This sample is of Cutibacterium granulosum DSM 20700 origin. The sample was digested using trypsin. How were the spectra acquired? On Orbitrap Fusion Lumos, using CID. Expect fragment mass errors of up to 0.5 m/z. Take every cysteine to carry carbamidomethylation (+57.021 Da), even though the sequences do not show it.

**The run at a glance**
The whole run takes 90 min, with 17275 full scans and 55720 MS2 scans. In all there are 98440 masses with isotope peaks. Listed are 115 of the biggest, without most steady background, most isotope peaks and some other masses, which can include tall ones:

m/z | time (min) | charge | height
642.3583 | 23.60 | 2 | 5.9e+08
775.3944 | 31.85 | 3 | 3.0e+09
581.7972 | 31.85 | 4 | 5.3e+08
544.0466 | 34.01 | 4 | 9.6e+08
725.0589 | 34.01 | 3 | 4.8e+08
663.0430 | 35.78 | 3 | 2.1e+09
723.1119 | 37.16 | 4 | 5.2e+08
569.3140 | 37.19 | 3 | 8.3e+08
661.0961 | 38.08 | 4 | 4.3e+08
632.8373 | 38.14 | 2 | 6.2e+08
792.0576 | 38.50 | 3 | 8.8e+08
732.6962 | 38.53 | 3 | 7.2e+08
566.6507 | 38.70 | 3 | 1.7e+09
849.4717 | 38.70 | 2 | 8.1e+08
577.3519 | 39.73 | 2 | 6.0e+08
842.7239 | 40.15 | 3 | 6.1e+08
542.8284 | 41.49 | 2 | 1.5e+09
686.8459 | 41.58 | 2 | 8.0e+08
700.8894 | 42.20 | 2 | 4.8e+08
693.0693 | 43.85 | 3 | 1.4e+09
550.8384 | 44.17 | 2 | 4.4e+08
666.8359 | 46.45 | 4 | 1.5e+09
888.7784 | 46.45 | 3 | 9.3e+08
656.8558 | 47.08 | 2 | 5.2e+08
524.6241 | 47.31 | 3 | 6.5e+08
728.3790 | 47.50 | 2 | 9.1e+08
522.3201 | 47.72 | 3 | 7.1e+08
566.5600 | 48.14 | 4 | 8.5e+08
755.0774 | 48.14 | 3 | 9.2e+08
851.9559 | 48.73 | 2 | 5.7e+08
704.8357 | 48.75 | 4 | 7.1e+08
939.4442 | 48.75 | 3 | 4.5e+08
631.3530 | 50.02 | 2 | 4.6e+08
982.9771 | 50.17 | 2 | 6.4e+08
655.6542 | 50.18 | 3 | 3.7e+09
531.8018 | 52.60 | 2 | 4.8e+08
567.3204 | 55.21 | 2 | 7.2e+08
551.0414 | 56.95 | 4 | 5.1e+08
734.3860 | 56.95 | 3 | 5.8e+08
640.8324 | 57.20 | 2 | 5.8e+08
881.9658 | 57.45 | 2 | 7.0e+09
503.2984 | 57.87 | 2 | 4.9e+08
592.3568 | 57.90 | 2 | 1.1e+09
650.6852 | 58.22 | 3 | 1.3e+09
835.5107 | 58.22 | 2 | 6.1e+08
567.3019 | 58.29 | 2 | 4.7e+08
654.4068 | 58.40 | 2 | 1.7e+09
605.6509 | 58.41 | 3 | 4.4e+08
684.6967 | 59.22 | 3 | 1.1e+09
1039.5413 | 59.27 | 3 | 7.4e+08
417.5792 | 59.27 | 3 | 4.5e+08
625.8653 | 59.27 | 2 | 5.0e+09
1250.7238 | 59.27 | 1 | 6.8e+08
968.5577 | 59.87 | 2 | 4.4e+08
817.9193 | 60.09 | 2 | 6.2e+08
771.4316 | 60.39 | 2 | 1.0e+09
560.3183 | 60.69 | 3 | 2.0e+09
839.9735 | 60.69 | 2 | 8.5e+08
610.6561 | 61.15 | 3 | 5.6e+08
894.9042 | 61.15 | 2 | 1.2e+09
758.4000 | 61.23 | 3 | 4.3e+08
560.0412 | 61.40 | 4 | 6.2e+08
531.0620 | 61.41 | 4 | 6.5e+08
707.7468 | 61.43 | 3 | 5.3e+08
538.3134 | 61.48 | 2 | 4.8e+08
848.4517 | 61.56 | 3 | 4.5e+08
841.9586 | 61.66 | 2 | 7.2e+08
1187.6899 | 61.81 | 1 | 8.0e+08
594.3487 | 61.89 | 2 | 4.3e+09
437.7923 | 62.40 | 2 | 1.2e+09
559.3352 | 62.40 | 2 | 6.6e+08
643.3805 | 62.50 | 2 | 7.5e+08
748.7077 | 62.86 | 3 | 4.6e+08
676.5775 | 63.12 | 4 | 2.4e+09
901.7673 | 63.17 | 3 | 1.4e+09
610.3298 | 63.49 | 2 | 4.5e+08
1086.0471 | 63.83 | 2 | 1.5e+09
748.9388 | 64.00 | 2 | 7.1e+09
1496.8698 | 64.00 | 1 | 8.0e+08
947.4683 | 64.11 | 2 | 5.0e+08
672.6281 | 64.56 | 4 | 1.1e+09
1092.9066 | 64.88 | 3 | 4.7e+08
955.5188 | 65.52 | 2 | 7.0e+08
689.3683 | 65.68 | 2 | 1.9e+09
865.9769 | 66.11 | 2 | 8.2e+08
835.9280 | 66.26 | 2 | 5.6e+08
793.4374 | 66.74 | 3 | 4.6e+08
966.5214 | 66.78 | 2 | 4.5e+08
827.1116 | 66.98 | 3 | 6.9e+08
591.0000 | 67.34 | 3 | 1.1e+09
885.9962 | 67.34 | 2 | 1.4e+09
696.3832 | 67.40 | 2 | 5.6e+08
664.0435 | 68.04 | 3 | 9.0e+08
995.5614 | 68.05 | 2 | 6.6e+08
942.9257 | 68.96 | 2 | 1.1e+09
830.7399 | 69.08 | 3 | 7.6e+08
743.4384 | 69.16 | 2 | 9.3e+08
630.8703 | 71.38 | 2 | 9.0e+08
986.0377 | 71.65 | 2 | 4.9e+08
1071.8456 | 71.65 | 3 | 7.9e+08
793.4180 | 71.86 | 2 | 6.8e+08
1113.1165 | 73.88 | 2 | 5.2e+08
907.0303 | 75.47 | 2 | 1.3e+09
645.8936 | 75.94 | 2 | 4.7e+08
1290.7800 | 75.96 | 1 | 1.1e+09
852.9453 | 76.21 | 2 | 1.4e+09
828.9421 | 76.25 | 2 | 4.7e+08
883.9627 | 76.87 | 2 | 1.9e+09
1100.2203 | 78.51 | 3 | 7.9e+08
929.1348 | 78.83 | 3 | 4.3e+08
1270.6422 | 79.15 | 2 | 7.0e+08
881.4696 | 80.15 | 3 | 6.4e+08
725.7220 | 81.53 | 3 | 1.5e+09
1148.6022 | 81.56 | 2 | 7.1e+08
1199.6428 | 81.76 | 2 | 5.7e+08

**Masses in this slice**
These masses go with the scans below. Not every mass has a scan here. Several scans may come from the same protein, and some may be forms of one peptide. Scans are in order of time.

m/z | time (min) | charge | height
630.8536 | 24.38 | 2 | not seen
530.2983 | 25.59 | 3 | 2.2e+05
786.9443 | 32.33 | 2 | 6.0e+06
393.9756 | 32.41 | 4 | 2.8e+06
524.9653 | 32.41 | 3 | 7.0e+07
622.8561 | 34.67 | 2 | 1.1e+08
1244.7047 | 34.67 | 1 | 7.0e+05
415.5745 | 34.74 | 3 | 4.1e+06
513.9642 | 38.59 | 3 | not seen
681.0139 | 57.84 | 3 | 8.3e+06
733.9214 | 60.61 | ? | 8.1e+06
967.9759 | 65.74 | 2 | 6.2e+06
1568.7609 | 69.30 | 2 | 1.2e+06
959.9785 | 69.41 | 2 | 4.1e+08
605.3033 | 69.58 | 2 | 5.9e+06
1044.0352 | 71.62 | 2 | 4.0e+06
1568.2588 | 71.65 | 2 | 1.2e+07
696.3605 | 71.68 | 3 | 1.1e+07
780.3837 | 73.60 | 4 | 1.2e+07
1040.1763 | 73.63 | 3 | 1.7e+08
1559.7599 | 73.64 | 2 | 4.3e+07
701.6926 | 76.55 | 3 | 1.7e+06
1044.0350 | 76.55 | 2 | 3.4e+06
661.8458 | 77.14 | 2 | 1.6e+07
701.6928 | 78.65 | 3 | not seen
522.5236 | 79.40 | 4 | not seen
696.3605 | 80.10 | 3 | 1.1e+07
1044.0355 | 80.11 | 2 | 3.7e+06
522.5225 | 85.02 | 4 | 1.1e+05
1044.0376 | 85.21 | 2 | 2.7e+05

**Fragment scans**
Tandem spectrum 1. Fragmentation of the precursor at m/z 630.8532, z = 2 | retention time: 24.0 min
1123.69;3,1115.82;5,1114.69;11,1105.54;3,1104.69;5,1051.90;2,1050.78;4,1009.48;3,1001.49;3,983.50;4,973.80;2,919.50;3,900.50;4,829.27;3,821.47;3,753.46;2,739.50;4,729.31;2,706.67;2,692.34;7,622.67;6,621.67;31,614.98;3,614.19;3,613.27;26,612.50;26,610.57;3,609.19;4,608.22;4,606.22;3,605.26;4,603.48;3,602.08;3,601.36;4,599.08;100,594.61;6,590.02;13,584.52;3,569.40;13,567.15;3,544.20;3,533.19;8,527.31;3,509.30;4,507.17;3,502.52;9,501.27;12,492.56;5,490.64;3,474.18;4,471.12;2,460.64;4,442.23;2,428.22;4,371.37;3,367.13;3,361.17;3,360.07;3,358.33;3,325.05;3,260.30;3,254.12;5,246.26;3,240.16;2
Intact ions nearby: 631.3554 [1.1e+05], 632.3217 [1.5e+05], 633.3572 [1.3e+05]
Explained peaks:
mz,ion
621.67,precursor-H2O^2+
569.40,b5
501.27,b9^2+
1114.69,b10
254.12,b2
1104.69,y10
1115.82,b10 13C
900.50,b8
983.50,b9-H2O
260.30,y2
821.47,y7
1001.49,b9
1105.54,y10 13C
Suggested sequence: RPVSEIM(ox)ATLK (confidence 0.99)

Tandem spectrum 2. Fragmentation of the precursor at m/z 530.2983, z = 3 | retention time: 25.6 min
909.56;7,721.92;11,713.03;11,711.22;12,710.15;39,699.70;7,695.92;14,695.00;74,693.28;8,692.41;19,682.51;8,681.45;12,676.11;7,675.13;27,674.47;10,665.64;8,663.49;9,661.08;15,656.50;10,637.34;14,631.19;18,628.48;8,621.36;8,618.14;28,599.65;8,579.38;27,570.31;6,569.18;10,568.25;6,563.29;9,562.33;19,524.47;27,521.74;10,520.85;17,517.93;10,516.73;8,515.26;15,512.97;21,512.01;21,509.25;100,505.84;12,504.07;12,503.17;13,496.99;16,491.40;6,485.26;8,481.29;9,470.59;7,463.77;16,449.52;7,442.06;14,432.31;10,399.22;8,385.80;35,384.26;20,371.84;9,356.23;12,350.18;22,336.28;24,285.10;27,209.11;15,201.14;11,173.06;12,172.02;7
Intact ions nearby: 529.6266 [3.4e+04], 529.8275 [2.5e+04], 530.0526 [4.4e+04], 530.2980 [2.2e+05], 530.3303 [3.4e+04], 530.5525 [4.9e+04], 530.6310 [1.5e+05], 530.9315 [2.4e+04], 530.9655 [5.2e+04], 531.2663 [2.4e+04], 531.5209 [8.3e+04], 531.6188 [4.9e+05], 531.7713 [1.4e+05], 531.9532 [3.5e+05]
Explained peaks:
mz,ion
695.00,y12^2+
579.38,y5 or b10^2+
524.47,precursor-H2O^3+
692.41,y6
562.33,y5-NH3
631.19,y11^2+
505.84,b9^2+
681.45,b6
173.06,a2
201.14,b2
721.92,b13^2+
674.47,y6-H2O
432.31,y4
656.50,b12-H2O^2+
563.29,y5-NH3 13C
665.64,b12^2+
485.26,b4
693.28,y6 13C
449.52,b8^2+
Suggested sequence: AEKRPVSEIM(ox)ATLK (confidence 0.99)

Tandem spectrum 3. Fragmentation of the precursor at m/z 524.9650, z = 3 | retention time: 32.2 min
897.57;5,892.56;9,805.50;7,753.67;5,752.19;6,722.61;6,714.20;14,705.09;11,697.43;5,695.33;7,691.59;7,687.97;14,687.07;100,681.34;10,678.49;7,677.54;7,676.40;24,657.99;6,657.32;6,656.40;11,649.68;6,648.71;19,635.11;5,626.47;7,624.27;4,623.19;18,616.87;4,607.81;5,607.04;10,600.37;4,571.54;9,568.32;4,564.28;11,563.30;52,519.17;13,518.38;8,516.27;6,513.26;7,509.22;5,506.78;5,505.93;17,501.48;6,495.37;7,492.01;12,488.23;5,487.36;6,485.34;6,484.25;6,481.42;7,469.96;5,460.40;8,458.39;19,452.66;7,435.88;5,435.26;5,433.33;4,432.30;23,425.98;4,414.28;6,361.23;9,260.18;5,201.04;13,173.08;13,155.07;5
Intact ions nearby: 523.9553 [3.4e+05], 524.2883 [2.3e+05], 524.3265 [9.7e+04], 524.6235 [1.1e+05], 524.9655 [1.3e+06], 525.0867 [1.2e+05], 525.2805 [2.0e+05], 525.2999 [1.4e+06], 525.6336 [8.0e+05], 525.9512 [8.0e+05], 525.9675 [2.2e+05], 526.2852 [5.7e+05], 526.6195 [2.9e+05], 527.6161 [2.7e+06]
Relative to scan 2, this peptide measures about 16.00 Da lighter. The peaks in common include that scan's b2, b4, b6, b9^2+ and y4. Moved by the same mass, divided by the ion's charge: that scan's b13^2+ to 714.20, y6 to 676.40, y11^2+ to 623.19, y12^2+ to 687.07.
Explained peaks:
mz,ion
687.07,y12^2+
563.30,y5
676.40,y6
432.30,y4
458.39,y12^3+
623.19,y11^2+
505.93,b9^2+
714.20,b13^2+
201.04,b2
519.17,precursor-H2O^3+
173.08,a2
705.09,b13-H2O^2+
681.34,b6
607.04,b11^2+
571.54,b10^2+
892.56,y8
361.23,y3
677.54,y6 13C
805.50,y7
485.34,b4
414.28,y4-H2O
897.57,b8
260.18,y2
433.33,y4 13C
Suggested sequence: AEKRPVSEIMATLK (confidence 0.99)

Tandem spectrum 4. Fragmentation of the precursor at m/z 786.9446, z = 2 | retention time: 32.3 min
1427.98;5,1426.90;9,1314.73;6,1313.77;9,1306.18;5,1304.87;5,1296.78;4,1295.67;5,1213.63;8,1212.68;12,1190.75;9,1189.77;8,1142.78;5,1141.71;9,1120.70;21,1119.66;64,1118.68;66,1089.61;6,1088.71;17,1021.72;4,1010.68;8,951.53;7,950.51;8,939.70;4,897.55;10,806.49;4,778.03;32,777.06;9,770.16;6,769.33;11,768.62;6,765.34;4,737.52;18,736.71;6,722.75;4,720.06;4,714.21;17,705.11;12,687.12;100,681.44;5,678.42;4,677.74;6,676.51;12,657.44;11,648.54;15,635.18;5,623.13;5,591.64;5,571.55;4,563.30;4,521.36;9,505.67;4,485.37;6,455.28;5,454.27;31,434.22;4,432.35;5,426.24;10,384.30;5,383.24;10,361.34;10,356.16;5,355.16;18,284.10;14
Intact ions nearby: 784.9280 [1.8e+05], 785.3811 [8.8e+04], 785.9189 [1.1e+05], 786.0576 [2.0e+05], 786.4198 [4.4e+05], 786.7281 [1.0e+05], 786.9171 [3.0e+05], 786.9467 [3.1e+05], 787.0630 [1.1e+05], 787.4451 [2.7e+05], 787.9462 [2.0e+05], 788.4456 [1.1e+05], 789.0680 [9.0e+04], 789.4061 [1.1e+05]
Same neutral mass as scan 3, at another charge and at about the same time. The peaks in common include that scan's b8, b13^2+, y3, y4, y5, y6, y11^2+ and y12^2+.
Explained peaks:
mz,ion
687.12,y12^2+
778.03,precursor-H2O^2+
1088.71,y10
714.21,b13^2+
1212.68,b11
676.51,y6
657.44,b12^2+
897.55,b8
361.34,y3
1426.90,b13
1141.71,b10
1313.77,b12
1213.63,b11 13C
1010.68,b9
1314.73,b12 13C
1089.61,y10 13C
485.37,b4
768.62,b7
1427.98,b13 13C
623.13,y11^2+
432.35,y4
1295.67,b12-H2O
1142.78,b10 13C
681.44,b6
563.30,y5
Suggested sequence: AEKRPVSEIMATLK (confidence 0.99)

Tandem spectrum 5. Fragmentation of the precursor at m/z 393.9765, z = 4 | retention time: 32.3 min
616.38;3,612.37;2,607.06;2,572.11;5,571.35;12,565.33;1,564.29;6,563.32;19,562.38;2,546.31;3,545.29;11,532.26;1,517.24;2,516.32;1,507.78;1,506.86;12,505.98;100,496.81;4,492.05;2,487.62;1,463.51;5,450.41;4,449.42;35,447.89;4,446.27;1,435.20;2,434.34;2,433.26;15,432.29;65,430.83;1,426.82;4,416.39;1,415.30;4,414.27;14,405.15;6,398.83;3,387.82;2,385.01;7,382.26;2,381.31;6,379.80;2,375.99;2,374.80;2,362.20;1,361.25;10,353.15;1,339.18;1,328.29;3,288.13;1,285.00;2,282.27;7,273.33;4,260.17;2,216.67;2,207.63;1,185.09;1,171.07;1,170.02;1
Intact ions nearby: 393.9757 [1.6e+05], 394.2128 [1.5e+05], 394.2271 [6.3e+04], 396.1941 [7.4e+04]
The same neutral mass as scan 4, at another charge and at about the same time. Recurring here: scan 4's y3, y4 and y5.
Explained peaks:
mz,ion
505.98,b9^2+
432.29,y4
449.42,b8^2+
563.32,y5
433.26,y4 13C
414.27,y4-H2O
571.35,b10^2+
545.29,y5-H2O or y10^2+
361.25,y3
607.06,b11^2+
362.20,y3 13C
Suggested sequence: AEKRPVSEIMATLK (confidence 0.99)

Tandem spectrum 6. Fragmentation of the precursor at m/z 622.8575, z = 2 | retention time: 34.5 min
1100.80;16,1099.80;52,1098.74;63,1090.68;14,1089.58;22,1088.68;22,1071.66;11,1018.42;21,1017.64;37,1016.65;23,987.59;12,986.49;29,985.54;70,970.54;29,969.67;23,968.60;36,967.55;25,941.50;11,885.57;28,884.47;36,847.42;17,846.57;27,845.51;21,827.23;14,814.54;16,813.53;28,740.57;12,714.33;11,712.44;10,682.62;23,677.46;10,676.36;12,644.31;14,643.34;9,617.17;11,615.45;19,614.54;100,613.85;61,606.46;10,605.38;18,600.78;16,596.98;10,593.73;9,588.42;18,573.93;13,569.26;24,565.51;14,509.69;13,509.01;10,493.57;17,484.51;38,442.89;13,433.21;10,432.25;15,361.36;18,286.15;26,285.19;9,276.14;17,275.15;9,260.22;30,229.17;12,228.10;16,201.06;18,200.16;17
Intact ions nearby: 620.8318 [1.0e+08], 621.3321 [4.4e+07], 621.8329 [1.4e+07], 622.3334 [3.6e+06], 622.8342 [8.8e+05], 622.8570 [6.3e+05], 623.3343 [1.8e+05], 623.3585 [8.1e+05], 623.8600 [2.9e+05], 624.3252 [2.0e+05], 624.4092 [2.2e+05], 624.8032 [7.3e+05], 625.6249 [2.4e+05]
Compared with scan 1, the neutral mass is about 15.99 Da lighter. The peaks in common include scan 1's b5 and y2. Moved by the same mass: that scan's b8 to 884.47, b9 to 985.54, b10 to 1098.74, y10 to 1088.68.
Explained peaks:
mz,ion
985.54,b9
1098.74,b10
613.85,precursor-H2O^2+
1099.80,b10 13C
884.47,b8
260.22,y2
986.49,b9 13C
813.53,b7
967.55,b9-H2O
569.26,b5
1088.68,y10
361.36,y3
814.54,b7 13C
432.25,y4
676.36,y6
1071.66,y10-NH3
Suggested sequence: RPVSEIMATLK (confidence 0.99)

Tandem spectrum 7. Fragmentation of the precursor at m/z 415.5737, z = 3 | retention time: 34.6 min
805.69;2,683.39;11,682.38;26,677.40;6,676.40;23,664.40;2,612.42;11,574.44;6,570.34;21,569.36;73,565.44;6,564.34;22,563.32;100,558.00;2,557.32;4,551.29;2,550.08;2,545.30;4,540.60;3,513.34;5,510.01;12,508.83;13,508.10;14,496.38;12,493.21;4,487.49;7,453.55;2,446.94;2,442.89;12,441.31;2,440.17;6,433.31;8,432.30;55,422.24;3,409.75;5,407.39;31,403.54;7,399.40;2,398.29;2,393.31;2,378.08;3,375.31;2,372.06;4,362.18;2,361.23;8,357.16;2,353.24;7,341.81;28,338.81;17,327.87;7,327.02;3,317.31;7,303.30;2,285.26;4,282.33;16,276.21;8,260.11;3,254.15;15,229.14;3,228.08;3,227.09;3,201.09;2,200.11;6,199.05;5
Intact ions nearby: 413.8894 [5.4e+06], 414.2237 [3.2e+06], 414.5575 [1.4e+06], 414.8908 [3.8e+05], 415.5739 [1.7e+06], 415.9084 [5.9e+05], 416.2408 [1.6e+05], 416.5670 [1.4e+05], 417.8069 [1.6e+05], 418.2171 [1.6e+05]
The same neutral mass as scan 6, in a different charge state and at about the same time. Shared peaks include scan 6's b5, y2, y3, y4 and y6.
Explained peaks:
mz,ion
563.32,y5
569.36,b5
432.30,y4
407.39,b7^2+
341.81,b6^2+
682.38,b6
676.40,y6
564.34,y5 13C
570.34,b5 13C
338.81,y6^2+
282.33,y5^2+
254.15,b2
442.89,b8^2+
496.38,y9^2+
683.39,b6 13C
276.21,b5-H2O^2+
361.23,y3
433.31,y4 13C
353.24,b3
677.40,y6 13C
440.17,b4
285.26,b5^2+
493.21,b9^2+
260.11,y2
422.24,b4-H2O
362.18,y3 13C
441.31,b4 13C
Suggested sequence: RPVSEIMATLK (confidence 0.99)

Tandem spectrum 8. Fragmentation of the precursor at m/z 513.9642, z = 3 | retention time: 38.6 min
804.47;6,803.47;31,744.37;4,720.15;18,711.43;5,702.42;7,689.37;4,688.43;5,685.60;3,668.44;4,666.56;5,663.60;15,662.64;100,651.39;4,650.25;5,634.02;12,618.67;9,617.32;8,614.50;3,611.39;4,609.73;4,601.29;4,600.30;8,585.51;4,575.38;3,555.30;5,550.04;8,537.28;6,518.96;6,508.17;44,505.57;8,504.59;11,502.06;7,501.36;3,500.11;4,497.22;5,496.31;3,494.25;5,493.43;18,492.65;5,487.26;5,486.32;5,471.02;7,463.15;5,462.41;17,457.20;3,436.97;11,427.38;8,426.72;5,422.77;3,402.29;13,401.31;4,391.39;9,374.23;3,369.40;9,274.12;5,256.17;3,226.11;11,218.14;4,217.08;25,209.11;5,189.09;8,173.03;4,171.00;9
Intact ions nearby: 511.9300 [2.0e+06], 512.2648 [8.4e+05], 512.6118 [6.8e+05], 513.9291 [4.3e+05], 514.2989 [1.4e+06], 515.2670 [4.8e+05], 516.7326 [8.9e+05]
Explained peaks:
mz,ion
662.64,y13^2+
508.17,precursor-H2O^3+
217.08,b2
493.43,y9^2+
720.15,y14^2+
402.29,y4
634.02,y12^2+
436.97,y8^2+
550.04,y10^2+
189.09,a2
537.28,b6-H2O
274.12,b3
555.30,b6
744.37,y7
585.51,y11^2+
668.44,b7
Suggested sequence: TDGPALIKENVALAK (confidence 0.99)

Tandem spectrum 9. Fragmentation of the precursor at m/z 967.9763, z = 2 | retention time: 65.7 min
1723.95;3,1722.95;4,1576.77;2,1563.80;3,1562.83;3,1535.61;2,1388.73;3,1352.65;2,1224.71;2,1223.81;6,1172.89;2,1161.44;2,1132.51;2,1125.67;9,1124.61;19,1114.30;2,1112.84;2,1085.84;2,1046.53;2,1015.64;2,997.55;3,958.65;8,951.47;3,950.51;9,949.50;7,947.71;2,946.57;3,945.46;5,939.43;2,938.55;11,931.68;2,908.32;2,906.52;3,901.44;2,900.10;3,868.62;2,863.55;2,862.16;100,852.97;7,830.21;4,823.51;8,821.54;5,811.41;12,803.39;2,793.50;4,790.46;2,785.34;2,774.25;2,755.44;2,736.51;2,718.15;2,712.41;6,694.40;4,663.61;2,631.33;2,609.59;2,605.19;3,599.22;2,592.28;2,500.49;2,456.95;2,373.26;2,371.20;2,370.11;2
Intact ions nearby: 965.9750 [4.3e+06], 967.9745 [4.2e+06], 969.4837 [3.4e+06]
Explained peaks:
mz,ion
862.16,y15^2+
1124.61,y9
811.41,b8
938.55,y8
1125.67,y9 13C
958.65,precursor-H2O^2+
823.51,y7
852.97,y15-H2O^2+
712.41,b7
1223.81,y10
793.50,b8-H2O
1722.95,y15
694.40,b7-H2O
1723.95,y15 13C
1562.83,b14
1563.80,b14 13C
997.55,b9
1352.65,y11
736.51,y6
939.43,y8 13C
373.26,y3
1224.71,y10 13C
Suggested sequence: IVPSADEVWDSSEM(ox)ILK (confidence 0.99)

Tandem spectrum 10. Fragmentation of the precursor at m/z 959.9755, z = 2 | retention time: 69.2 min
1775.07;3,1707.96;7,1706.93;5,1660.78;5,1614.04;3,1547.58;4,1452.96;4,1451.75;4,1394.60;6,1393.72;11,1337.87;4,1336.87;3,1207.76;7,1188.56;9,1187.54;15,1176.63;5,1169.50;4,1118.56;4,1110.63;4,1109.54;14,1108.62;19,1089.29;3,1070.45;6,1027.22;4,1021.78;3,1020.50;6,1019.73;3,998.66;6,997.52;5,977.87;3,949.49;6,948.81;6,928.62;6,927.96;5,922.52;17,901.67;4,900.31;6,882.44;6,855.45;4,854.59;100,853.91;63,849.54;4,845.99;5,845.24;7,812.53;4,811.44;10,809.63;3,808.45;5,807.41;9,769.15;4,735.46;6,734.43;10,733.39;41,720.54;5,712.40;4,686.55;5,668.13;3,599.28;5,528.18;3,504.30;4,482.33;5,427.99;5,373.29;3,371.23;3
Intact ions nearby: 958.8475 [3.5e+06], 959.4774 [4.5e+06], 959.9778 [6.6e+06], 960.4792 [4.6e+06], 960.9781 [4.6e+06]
Relative to scan 9, the neutral mass is about 16.00 Da lighter. Recurring here: scan 9's b7, b8, b9 and y3. Moved by the same mass: scan 9's y6 to 720.54, y7 to 807.41, y8 to 922.52, y9 to 1108.62, y10 to 1207.76.
Explained peaks:
mz,ion
853.91,y15^2+
1108.62,y9
922.52,y8
1109.54,y9 13C
811.44,b8
807.41,y7
1207.76,y10
720.54,y6
997.52,b9
1706.93,y15
808.45,y7 13C
1451.75,y12
812.53,b8 13C
712.40,b7
504.30,y4
373.29,y3
Suggested sequence: IVPSADEVWDSSEMILK (confidence 0.99)

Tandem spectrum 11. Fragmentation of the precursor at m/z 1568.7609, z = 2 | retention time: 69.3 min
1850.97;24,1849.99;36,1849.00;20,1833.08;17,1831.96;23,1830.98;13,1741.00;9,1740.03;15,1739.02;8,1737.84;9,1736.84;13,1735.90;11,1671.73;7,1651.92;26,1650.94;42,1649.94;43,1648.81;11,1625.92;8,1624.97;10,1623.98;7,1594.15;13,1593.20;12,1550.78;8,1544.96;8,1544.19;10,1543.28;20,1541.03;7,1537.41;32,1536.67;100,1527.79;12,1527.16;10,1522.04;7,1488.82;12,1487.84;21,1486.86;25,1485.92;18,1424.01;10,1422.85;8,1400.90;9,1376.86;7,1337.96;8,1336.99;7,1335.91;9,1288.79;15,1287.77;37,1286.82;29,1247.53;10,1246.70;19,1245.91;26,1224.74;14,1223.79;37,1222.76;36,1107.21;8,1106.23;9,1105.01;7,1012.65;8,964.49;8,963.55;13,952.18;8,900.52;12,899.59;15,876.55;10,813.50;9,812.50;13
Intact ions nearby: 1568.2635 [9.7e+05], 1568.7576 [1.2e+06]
Explained peaks:
mz,ion
1286.82,y12
1486.86,y14
1487.84,y14 13C
1849.00,b17
963.55,y9
1736.84,b16 13C
812.50,y15^2+
1830.98,b17-H2O
1735.90,b16
1648.81,b15
876.55,y8
964.49,y9 13C
1623.98,y15
Suggested sequence: GVTSIAYETVEMDDHSLPLLSPM(ox)SEIAGR isolated at M+2 (confidence 0.75)

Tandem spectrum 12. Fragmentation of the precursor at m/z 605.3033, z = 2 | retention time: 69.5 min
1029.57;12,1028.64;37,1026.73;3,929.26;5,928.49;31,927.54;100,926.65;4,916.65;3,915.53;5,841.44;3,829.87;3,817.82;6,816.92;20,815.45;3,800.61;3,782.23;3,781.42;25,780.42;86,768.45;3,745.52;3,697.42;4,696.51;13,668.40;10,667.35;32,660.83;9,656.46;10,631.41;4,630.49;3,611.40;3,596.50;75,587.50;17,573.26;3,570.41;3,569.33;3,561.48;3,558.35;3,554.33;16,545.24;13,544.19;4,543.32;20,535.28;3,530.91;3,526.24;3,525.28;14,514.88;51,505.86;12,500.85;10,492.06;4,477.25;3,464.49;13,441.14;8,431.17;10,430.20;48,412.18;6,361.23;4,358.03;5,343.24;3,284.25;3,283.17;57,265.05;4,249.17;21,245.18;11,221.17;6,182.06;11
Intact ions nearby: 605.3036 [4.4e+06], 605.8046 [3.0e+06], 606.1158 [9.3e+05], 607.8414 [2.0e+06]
Explained peaks:
mz,ion
927.54,b8
780.42,b7
596.50,precursor-H2O^2+
283.17,y2
514.88,b9^2+
430.20,y3
1028.64,b9
667.35,b6
928.49,b8 13C
781.42,b7 13C
543.32,y4
554.33,b5
525.28,y4-H2O
464.49,b8^2+
1029.57,b9 13C
182.06,y1
431.17,y3 13C
656.46,y5
668.40,b6 13C
441.14,b4
412.18,y3-H2O
544.19,y4 13C
Suggested sequence: MHDGLLLFTY (confidence 0.99)

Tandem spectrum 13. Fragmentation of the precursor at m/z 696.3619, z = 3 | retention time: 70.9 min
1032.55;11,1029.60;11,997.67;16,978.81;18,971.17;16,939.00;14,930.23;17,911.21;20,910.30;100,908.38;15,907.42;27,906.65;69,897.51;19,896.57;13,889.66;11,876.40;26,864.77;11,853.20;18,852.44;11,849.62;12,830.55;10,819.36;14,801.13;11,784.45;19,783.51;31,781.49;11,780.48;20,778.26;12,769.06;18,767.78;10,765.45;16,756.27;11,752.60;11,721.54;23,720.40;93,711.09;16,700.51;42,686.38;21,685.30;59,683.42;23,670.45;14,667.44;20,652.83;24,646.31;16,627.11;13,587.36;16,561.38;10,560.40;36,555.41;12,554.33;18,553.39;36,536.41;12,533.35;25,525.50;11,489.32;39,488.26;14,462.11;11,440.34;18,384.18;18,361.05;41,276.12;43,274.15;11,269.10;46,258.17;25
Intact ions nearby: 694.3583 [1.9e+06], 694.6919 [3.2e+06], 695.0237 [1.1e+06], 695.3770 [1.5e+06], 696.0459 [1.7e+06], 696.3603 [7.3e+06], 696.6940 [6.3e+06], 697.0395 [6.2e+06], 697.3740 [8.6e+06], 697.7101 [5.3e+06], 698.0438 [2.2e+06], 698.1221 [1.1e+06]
Explained peaks:
mz,ion
910.30,y16^2+
906.65,b16^2+
269.10,b2
276.12,y2
783.51,y7
533.35,y5
258.17,y2-H2O
652.83,b11^2+ or y17^3+
667.44,b6
780.48,b7
784.45,y7 13C
384.18,b3
978.81,y17^2+
765.45,y7-H2O
971.17,b17^2+
711.09,y12^2+
896.57,y8
778.26,b13^2+
781.49,b7 13C
767.78,y13^2+
Suggested sequence: MHDGLLLFTYLHLAADEK (confidence 0.99)

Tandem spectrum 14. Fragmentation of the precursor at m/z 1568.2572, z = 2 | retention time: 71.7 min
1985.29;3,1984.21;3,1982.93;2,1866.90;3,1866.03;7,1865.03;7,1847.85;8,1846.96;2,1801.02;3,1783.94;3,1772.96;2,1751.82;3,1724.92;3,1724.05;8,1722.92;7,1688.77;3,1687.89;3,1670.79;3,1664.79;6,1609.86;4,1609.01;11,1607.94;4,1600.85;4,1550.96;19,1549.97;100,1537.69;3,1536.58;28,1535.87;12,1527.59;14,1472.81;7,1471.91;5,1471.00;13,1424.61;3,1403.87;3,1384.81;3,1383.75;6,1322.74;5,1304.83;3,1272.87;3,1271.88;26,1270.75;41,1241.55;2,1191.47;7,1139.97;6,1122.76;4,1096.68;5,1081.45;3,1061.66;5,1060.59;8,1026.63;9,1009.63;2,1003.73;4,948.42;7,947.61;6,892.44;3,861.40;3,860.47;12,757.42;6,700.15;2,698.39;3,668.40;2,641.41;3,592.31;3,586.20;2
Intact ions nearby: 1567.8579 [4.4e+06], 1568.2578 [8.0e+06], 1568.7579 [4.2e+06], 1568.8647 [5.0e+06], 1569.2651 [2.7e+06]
Explained peaks:
mz,ion
1270.75,y12
1271.88,y12 13C
1527.59,b14
1471.00,y14
860.47,y8
1724.05,y16 13C
1060.59,y10
1722.92,y16
947.61,y9
1383.75,y13
1664.79,b15
1471.91,y14 13C
1061.66,y10 13C
1607.94,y15
1122.76,a11
861.40,y8 13C
1751.82,b16
1846.96,b17-H2O
Suggested sequence: GVTSIAYETVEM(ox)DDHSLPLLSPMSEIAGR isolated at M+1 (confidence 0.90)

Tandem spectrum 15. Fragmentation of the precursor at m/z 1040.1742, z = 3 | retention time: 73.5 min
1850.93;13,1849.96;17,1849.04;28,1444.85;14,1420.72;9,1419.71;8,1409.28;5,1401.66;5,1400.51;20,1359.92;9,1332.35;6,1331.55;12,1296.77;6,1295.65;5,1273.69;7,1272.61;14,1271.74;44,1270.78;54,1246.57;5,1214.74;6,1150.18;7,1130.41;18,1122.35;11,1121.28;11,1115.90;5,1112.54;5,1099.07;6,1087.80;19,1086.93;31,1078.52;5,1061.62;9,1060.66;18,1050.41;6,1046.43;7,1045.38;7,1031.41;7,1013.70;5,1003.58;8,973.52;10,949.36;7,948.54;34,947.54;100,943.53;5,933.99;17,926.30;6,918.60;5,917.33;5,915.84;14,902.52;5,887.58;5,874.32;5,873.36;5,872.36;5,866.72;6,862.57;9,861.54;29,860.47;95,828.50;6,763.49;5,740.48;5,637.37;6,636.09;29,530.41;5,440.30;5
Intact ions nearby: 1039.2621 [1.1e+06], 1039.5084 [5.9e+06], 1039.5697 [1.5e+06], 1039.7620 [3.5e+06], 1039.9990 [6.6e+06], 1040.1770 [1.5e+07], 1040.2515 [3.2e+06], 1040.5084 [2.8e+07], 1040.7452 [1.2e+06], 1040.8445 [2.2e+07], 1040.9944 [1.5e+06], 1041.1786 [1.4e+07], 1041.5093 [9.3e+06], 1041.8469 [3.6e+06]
Explained peaks:
mz,ion
947.54,y9
860.47,y8
1270.78,y12
1271.74,y12 13C
948.54,y9 13C
1086.93,b20^2+
636.09,y12^2+
861.54,y8 13C
1849.04,b17
1060.66,y10
1130.41,b21^2+
1849.96,b17 13C
1331.55,y24^2+
1121.28,b21-H2O^2+
973.52,b18^2+
1061.62,y10 13C
1003.58,b10-H2O
1099.07,y20^2+
763.49,y7
440.30,b5-H2O
1295.65,y23^2+
Suggested sequence: GVTSIAYETVEMDDHSLPLLSPMSEIAGR (confidence 0.90)

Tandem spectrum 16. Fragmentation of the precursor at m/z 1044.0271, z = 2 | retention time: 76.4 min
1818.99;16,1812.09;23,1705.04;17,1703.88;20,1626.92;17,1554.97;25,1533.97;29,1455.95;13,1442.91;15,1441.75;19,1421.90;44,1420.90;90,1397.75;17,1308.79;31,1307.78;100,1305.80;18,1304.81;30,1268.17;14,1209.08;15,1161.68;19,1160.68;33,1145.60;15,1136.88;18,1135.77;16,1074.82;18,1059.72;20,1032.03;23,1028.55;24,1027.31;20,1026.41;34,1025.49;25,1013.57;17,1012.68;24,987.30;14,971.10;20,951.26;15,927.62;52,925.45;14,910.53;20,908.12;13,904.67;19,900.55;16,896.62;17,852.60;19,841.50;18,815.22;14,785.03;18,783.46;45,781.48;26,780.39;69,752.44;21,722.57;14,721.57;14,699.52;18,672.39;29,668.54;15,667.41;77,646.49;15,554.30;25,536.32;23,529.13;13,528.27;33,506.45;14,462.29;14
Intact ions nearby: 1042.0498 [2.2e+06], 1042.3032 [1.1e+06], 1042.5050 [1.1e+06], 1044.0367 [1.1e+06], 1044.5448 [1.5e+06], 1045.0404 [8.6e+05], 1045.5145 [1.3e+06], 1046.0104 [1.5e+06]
The same neutral mass as scan 13, in a different charge state, but 5 min later. The peaks in common include that scan's b6, b7, b17^2+, y7 and y8.
Explained peaks:
mz,ion
1307.78,y11
1420.90,y12
667.41,b6
780.39,b7
927.62,b8
783.46,y7
1421.90,y12 13C
1160.68,y10
1308.79,y11 13C
1304.81,b11
1533.97,y13
781.48,b7 13C
1554.97,b13
554.30,b5
1028.55,b9
1812.09,b16
536.32,b5-H2O
752.44,a7
971.10,b17^2+
1059.72,y9
1161.68,y10 13C
1441.75,b12
852.60,y15^2+
1305.80,b11 13C
896.62,y8
1818.99,y16
646.49,y6
668.54,b6 13C
1442.91,b12 13C
462.29,y4
721.57,b12^2+
815.22,y14-H2O^2+
Suggested sequence: MHDGLLLFTYLHLAADEK (confidence 0.90)

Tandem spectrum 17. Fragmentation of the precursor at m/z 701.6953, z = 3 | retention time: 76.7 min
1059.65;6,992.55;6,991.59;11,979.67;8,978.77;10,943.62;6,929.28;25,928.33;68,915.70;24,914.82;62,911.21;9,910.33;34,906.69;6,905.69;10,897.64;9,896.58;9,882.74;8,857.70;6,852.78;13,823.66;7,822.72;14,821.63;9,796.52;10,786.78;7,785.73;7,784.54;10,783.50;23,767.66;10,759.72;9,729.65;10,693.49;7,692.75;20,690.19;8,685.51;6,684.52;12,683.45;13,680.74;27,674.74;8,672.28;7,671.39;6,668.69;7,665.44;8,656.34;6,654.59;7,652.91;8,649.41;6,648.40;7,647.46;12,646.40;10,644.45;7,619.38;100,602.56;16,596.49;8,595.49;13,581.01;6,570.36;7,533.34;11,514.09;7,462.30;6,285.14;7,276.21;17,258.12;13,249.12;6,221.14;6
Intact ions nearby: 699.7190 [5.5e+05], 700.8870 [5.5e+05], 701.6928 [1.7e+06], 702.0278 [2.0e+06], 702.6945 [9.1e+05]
Against scan 13, the neutral mass is about 16.00 Da heavier. Recurring here: that scan's y2, y5, y7, y8, y13^2+, y16^2+ and y17^2+. Moved by the same mass, divided by the ion's charge: that scan's b2 to 285.14, b6 to 683.45, b7 to 796.52, b16^2+ to 914.82.
Explained peaks:
mz,ion
914.82,b16^2+
910.33,y16^2+
783.50,y7
276.21,y2
683.45,b6
852.78,y15^2+
595.49,b10-H2O^2+
533.34,y5
784.54,y7 13C
729.65,b12^2+
767.66,y13^2+
978.77,y17^2+
646.40,y6
905.69,b16-H2O^2+
796.52,b7
821.63,b14^2+
896.58,y8
665.44,b6-H2O
570.36,b5
285.14,b2
654.59,y11^2+
1059.65,y9
581.01,y10^2+
462.30,y4
943.62,b8
Suggested sequence: M(ox)HDGLLLFTYLHLAADEK (confidence 0.99)

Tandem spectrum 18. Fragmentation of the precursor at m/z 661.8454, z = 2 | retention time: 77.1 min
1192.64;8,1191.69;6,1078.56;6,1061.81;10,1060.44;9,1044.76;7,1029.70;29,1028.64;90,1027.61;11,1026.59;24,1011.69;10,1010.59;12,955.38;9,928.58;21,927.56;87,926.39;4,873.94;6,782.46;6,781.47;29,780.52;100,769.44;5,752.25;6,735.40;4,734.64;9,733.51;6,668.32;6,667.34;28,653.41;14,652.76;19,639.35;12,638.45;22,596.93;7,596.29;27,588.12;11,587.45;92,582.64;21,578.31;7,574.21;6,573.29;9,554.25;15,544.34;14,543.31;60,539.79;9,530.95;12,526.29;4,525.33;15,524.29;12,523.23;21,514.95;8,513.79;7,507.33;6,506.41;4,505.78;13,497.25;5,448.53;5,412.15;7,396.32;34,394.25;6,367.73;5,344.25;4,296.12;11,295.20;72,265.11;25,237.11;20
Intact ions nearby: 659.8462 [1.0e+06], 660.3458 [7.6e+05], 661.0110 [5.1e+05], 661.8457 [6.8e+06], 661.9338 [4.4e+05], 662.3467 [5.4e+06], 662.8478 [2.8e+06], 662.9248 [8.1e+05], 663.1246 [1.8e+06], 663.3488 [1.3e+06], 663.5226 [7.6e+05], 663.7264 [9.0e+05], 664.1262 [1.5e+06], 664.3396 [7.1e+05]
Compared with scan 12, the neutral mass is about 113.08 Da heavier. Recurring here: that scan's b5, b6, b7, b8 and b9. Shifted by that mass: scan 12's y1 to 295.20 (y2 here), y2 to 396.32 (y3 here), y3 to 543.31 (y4 here), y5 to 769.44 (y6 here).
Explained peaks:
mz,ion
780.52,b7
587.45,y10-H2O^2+ or b10-H2O^2+
1028.64,b9
927.56,b8
295.20,y2
543.31,y4
396.32,y3
1029.70,b9 13C
781.47,b7 13C
667.34,b6
596.29,y10^2+ or b10^2+
638.45,y5-H2O
928.58,b8 13C
652.76,precursor-H2O^2+
525.33,y4-H2O
554.25,b5
544.34,y4 13C
1010.59,b9-H2O
639.35,y5-H2O 13C
1011.69,b9-H2O 13C
668.32,b6 13C
769.44,y6
Suggested sequence: MHDGLLLFTYL (confidence 0.99)

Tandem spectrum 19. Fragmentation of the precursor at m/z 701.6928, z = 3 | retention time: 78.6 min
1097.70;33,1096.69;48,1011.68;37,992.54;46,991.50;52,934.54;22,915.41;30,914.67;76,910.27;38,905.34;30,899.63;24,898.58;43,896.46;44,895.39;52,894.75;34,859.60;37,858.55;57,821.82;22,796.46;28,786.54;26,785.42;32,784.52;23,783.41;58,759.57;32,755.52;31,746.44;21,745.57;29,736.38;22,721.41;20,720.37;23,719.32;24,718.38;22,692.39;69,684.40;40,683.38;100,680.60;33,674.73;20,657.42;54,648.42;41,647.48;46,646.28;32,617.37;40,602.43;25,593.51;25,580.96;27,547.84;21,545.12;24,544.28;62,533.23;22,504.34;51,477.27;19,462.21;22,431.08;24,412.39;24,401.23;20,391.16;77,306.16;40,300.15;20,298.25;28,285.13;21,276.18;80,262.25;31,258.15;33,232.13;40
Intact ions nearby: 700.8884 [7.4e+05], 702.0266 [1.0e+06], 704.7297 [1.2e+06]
The same precursor as scan 17, but 2 min later. The peaks in common include scan 17's y2, y4, y5, y6, y7, y8, y10^2+ and y16^2+.
Explained peaks:
mz,ion
683.38,b6
276.18,y2
391.16,y3
914.67,b16^2+
783.41,y7
896.46,y8
684.40,b6 13C
910.27,y16^2+
646.28,y6
796.46,b7
580.96,y10^2+
784.52,y7 13C
821.82,b14^2+
533.23,y5
462.21,y4
285.13,b2
Suggested sequence: M(ox)HDGLLLFTYLHLAADEK (confidence 0.99)

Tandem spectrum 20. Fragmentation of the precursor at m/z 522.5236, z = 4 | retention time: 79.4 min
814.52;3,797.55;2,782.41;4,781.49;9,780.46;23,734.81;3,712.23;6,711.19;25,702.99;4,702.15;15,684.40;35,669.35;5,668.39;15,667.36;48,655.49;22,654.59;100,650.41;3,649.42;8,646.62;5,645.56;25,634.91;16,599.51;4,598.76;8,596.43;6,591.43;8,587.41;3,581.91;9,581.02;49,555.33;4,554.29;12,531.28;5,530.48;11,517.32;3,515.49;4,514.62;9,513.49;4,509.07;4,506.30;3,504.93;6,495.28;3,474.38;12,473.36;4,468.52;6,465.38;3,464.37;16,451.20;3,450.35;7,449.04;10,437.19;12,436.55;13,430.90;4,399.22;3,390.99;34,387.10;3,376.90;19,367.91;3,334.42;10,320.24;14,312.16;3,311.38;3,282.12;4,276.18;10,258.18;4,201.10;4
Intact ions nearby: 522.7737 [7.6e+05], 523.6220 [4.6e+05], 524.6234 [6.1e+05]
The same neutral mass as scan 13, at another charge, but 8 min later. Shared peaks include scan 13's b6, b7, y2 and y12^2+.
Explained peaks:
mz,ion
654.59,y11^2+
581.02,y10^2+
667.36,b6
390.99,b7^2+
645.56,y11-H2O^2+
711.19,y12^2+
780.46,b7
464.37,b8^2+
668.39,b6 13C
554.29,b5
474.38,y12^3+
530.48,y9^2+
449.04,y8^2+
334.42,b6^2+
276.18,y2
781.49,b7 13C
649.42,b6-H2O
596.43,b10^2+
555.33,b5 13C
258.18,y2-H2O
650.41,b6-H2O 13C
Suggested sequence: MHDGLLLFTYLHLAADEK (confidence 0.99)

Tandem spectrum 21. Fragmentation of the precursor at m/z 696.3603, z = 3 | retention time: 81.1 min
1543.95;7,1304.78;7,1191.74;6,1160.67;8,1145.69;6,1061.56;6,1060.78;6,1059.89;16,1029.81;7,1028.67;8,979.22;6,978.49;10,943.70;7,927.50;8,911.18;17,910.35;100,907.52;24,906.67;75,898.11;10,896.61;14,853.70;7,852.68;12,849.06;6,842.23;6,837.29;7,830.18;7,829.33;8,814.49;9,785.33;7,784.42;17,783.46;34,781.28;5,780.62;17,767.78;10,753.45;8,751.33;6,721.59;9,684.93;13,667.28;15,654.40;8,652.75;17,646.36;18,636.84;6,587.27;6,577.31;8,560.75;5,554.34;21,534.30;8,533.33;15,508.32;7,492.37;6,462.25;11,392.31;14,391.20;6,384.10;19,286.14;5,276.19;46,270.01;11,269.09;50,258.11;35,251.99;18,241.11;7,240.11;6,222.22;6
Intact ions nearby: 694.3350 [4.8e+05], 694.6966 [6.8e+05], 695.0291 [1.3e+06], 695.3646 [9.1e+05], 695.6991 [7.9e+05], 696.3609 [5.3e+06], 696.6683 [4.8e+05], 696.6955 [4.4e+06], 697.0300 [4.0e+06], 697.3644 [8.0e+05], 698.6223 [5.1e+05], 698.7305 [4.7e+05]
The same precursor as scan 13, but 10 min later. Recurring here: that scan's b16^2+, y2, y5, y7, y8, y13^2+, y16^2+ and y17^2+.
Explained peaks:
mz,ion
910.35,y16^2+
906.67,b16^2+
269.09,b2
276.19,y2
258.11,y2-H2O
783.46,y7
554.34,b5
384.10,b3
646.36,y6
780.62,b7
784.42,y7 13C
652.75,b11^2+ or y17^3+
667.28,b6
533.33,y5
896.61,y8
392.31,y7^2+
852.68,y15^2+
462.25,y4
767.78,y13^2+
978.49,y17^2+
721.59,b12^2+
1028.67,b9
654.40,y11^2+
927.50,b8
1160.67,y10
241.11,a2
1304.78,b11
849.06,b15^2+
1191.74,b10
391.20,y3
Suggested sequence: MHDGLLLFTYLHLAADEK (confidence 0.99)

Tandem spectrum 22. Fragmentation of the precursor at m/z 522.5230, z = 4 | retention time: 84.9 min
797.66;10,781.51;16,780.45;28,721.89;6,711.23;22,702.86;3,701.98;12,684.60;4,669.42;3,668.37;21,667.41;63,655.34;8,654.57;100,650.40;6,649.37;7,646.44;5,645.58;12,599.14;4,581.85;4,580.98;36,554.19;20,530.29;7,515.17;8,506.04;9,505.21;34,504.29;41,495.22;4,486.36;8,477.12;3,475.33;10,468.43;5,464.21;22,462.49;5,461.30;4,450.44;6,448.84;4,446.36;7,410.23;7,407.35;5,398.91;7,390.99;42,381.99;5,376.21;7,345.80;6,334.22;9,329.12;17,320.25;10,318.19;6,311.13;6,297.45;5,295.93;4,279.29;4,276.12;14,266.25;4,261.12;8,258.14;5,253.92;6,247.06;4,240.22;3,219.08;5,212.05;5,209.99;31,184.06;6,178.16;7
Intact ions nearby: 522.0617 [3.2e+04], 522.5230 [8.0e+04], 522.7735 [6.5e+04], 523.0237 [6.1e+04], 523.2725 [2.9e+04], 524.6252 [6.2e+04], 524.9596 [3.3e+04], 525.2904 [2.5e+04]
Same neutral mass as scan 13, in a different charge state, but 14 min later. Shared peaks include scan 13's b6, b7, y2 and y12^2+.
Explained peaks:
mz,ion
654.57,y11^2+
667.41,b6
390.99,y3 or b7^2+
580.98,y10^2+
780.45,b7
711.23,y12^2+
464.21,b8^2+
668.37,b6 13C
554.19,b5
781.51,b7 13C
276.12,y2
701.98,y12-H2O^2+
334.22,b6^2+
515.17,y5-H2O or b9^2+
530.29,y9^2+
Suggested sequence: MHDGLLLFTYLHLAADEK (confidence 0.99)

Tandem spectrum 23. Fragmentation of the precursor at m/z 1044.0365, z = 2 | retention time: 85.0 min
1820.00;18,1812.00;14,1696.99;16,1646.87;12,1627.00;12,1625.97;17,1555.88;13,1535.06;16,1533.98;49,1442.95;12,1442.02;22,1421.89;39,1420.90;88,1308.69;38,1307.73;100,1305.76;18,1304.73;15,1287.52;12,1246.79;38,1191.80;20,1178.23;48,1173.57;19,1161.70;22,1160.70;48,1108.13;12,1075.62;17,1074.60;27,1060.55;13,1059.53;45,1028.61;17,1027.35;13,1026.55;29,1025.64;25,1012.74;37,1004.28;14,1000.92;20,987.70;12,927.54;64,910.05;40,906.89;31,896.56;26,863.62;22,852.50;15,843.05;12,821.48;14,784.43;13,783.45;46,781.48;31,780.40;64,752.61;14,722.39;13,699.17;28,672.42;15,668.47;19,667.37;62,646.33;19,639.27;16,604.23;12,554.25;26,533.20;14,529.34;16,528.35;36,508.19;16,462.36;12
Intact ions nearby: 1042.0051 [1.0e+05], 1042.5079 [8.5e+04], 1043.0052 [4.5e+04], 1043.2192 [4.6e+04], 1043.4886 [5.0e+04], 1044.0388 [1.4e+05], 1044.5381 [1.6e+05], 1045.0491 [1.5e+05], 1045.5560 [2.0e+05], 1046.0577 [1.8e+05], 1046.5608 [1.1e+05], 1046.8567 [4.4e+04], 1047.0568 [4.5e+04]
Same neutral mass as scan 21, in a different charge state, but 4 min later. Shared peaks include that scan's y4, y5, y6, y7, y8, y10, y15^2+ and y16^2+.
Explained peaks:
mz,ion
1307.73,y11
1420.90,y12
780.40,b7
927.54,b8
667.37,b6
1533.98,y13
1160.70,y10
783.45,y7
1059.53,y9
910.05,y16^2+
1421.89,y12 13C
1308.69,y11 13C
781.48,b7 13C
554.25,b5
896.56,y8
1161.70,y10 13C
646.33,y6
1173.57,b10-H2O
668.47,b6 13C
1028.61,b9
1625.97,b14
1535.06,y13 13C
1696.99,b15
1304.73,b11
852.50,y15^2+
533.20,y5
1812.00,b16
1060.55,y9 13C
784.43,y7 13C
1646.87,y14
462.36,y4
1627.00,b14 13C
Suggested sequence: MHDGLLLFTYLHLAADEK (confidence 0.99)

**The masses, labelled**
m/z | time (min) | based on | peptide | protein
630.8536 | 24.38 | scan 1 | RPVSEIM(ox)ATLK | Integral membrane protein (U1GFD7)
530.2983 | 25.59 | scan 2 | AEKRPVSEIM(ox)ATLK | Integral membrane protein (U1GFD7)
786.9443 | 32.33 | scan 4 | AEKRPVSEIMATLK | Integral membrane protein (U1GFD7)
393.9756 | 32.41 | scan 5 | AEKRPVSEIMATLK | Integral membrane protein (U1GFD7)
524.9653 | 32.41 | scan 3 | AEKRPVSEIMATLK | Integral membrane protein (U1GFD7)
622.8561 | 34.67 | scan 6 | RPVSEIMATLK | Integral membrane protein (U1GFD7)
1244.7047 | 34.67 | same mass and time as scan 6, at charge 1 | RPVSEIMATLK | Integral membrane protein (U1GFD7)
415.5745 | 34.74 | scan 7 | RPVSEIMATLK | Integral membrane protein (U1GFD7)
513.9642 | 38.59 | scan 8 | TDGPALIKENVALAK | Integral membrane protein (U1GFD7)
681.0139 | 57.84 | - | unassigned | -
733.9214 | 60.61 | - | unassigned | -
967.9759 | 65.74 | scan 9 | IVPSADEVWDSSEM(ox)ILK | Alanine dehydrogenase (U1F0M3)
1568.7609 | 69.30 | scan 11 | GVTSIAYETVEMDDHSLPLLSPM(ox)SEIAGR isolated at M+2 (uncertain) | Alanine dehydrogenase (U1F0M3), if the peptide is right
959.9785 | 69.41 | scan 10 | IVPSADEVWDSSEMILK | Alanine dehydrogenase (U1F0M3)
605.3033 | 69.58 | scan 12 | MHDGLLLFTY | Alanine dehydrogenase (U1F0M3)
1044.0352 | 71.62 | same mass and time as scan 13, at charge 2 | MHDGLLLFTYLHLAADEK | Alanine dehydrogenase (U1F0M3)
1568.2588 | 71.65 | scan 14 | GVTSIAYETVEM(ox)DDHSLPLLSPMSEIAGR isolated at M+1 | Alanine dehydrogenase (U1F0M3)
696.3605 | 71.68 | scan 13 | MHDGLLLFTYLHLAADEK | Alanine dehydrogenase (U1F0M3)
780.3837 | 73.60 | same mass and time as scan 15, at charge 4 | GVTSIAYETVEMDDHSLPLLSPMSEIAGR | Alanine dehydrogenase (U1F0M3)
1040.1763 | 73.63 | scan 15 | GVTSIAYETVEMDDHSLPLLSPMSEIAGR | Alanine dehydrogenase (U1F0M3)
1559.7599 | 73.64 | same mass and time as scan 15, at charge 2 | GVTSIAYETVEMDDHSLPLLSPMSEIAGR | Alanine dehydrogenase (U1F0M3)
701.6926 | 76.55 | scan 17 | M(ox)HDGLLLFTYLHLAADEK | Alanine dehydrogenase (U1F0M3)
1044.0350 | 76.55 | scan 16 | MHDGLLLFTYLHLAADEK | Alanine dehydrogenase (U1F0M3)
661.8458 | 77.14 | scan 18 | MHDGLLLFTYL | Alanine dehydrogenase (U1F0M3)
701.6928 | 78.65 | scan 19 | M(ox)HDGLLLFTYLHLAADEK | Alanine dehydrogenase (U1F0M3)
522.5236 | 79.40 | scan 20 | MHDGLLLFTYLHLAADEK | Alanine dehydrogenase (U1F0M3)
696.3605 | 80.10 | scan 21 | MHDGLLLFTYLHLAADEK | Alanine dehydrogenase (U1F0M3)
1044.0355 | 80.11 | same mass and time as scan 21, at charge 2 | MHDGLLLFTYLHLAADEK | Alanine dehydrogenase (U1F0M3)
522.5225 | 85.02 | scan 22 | MHDGLLLFTYLHLAADEK | Alanine dehydrogenase (U1F0M3)
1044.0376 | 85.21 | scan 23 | MHDGLLLFTYLHLAADEK | Alanine dehydrogenase (U1F0M3)

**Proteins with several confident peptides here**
- Scans 1, 2, 3, 4, 5, 6, 7 and 8: 3 peptides of Integral membrane protein (H641_05006, U1GFD7). These scans cover residues 2-30 of its 149 residues.
- Scans 9, 10, 12, 13, 14, 15, 16, 17, 18, 19, 20, 21, 22 and 23: 5 peptides of Alanine dehydrogenase (H641_02918, U1F0M3). These scans cover residues 57-73, 85-102 and 111-139 of its 371 residues. Scan 11 may belong here too.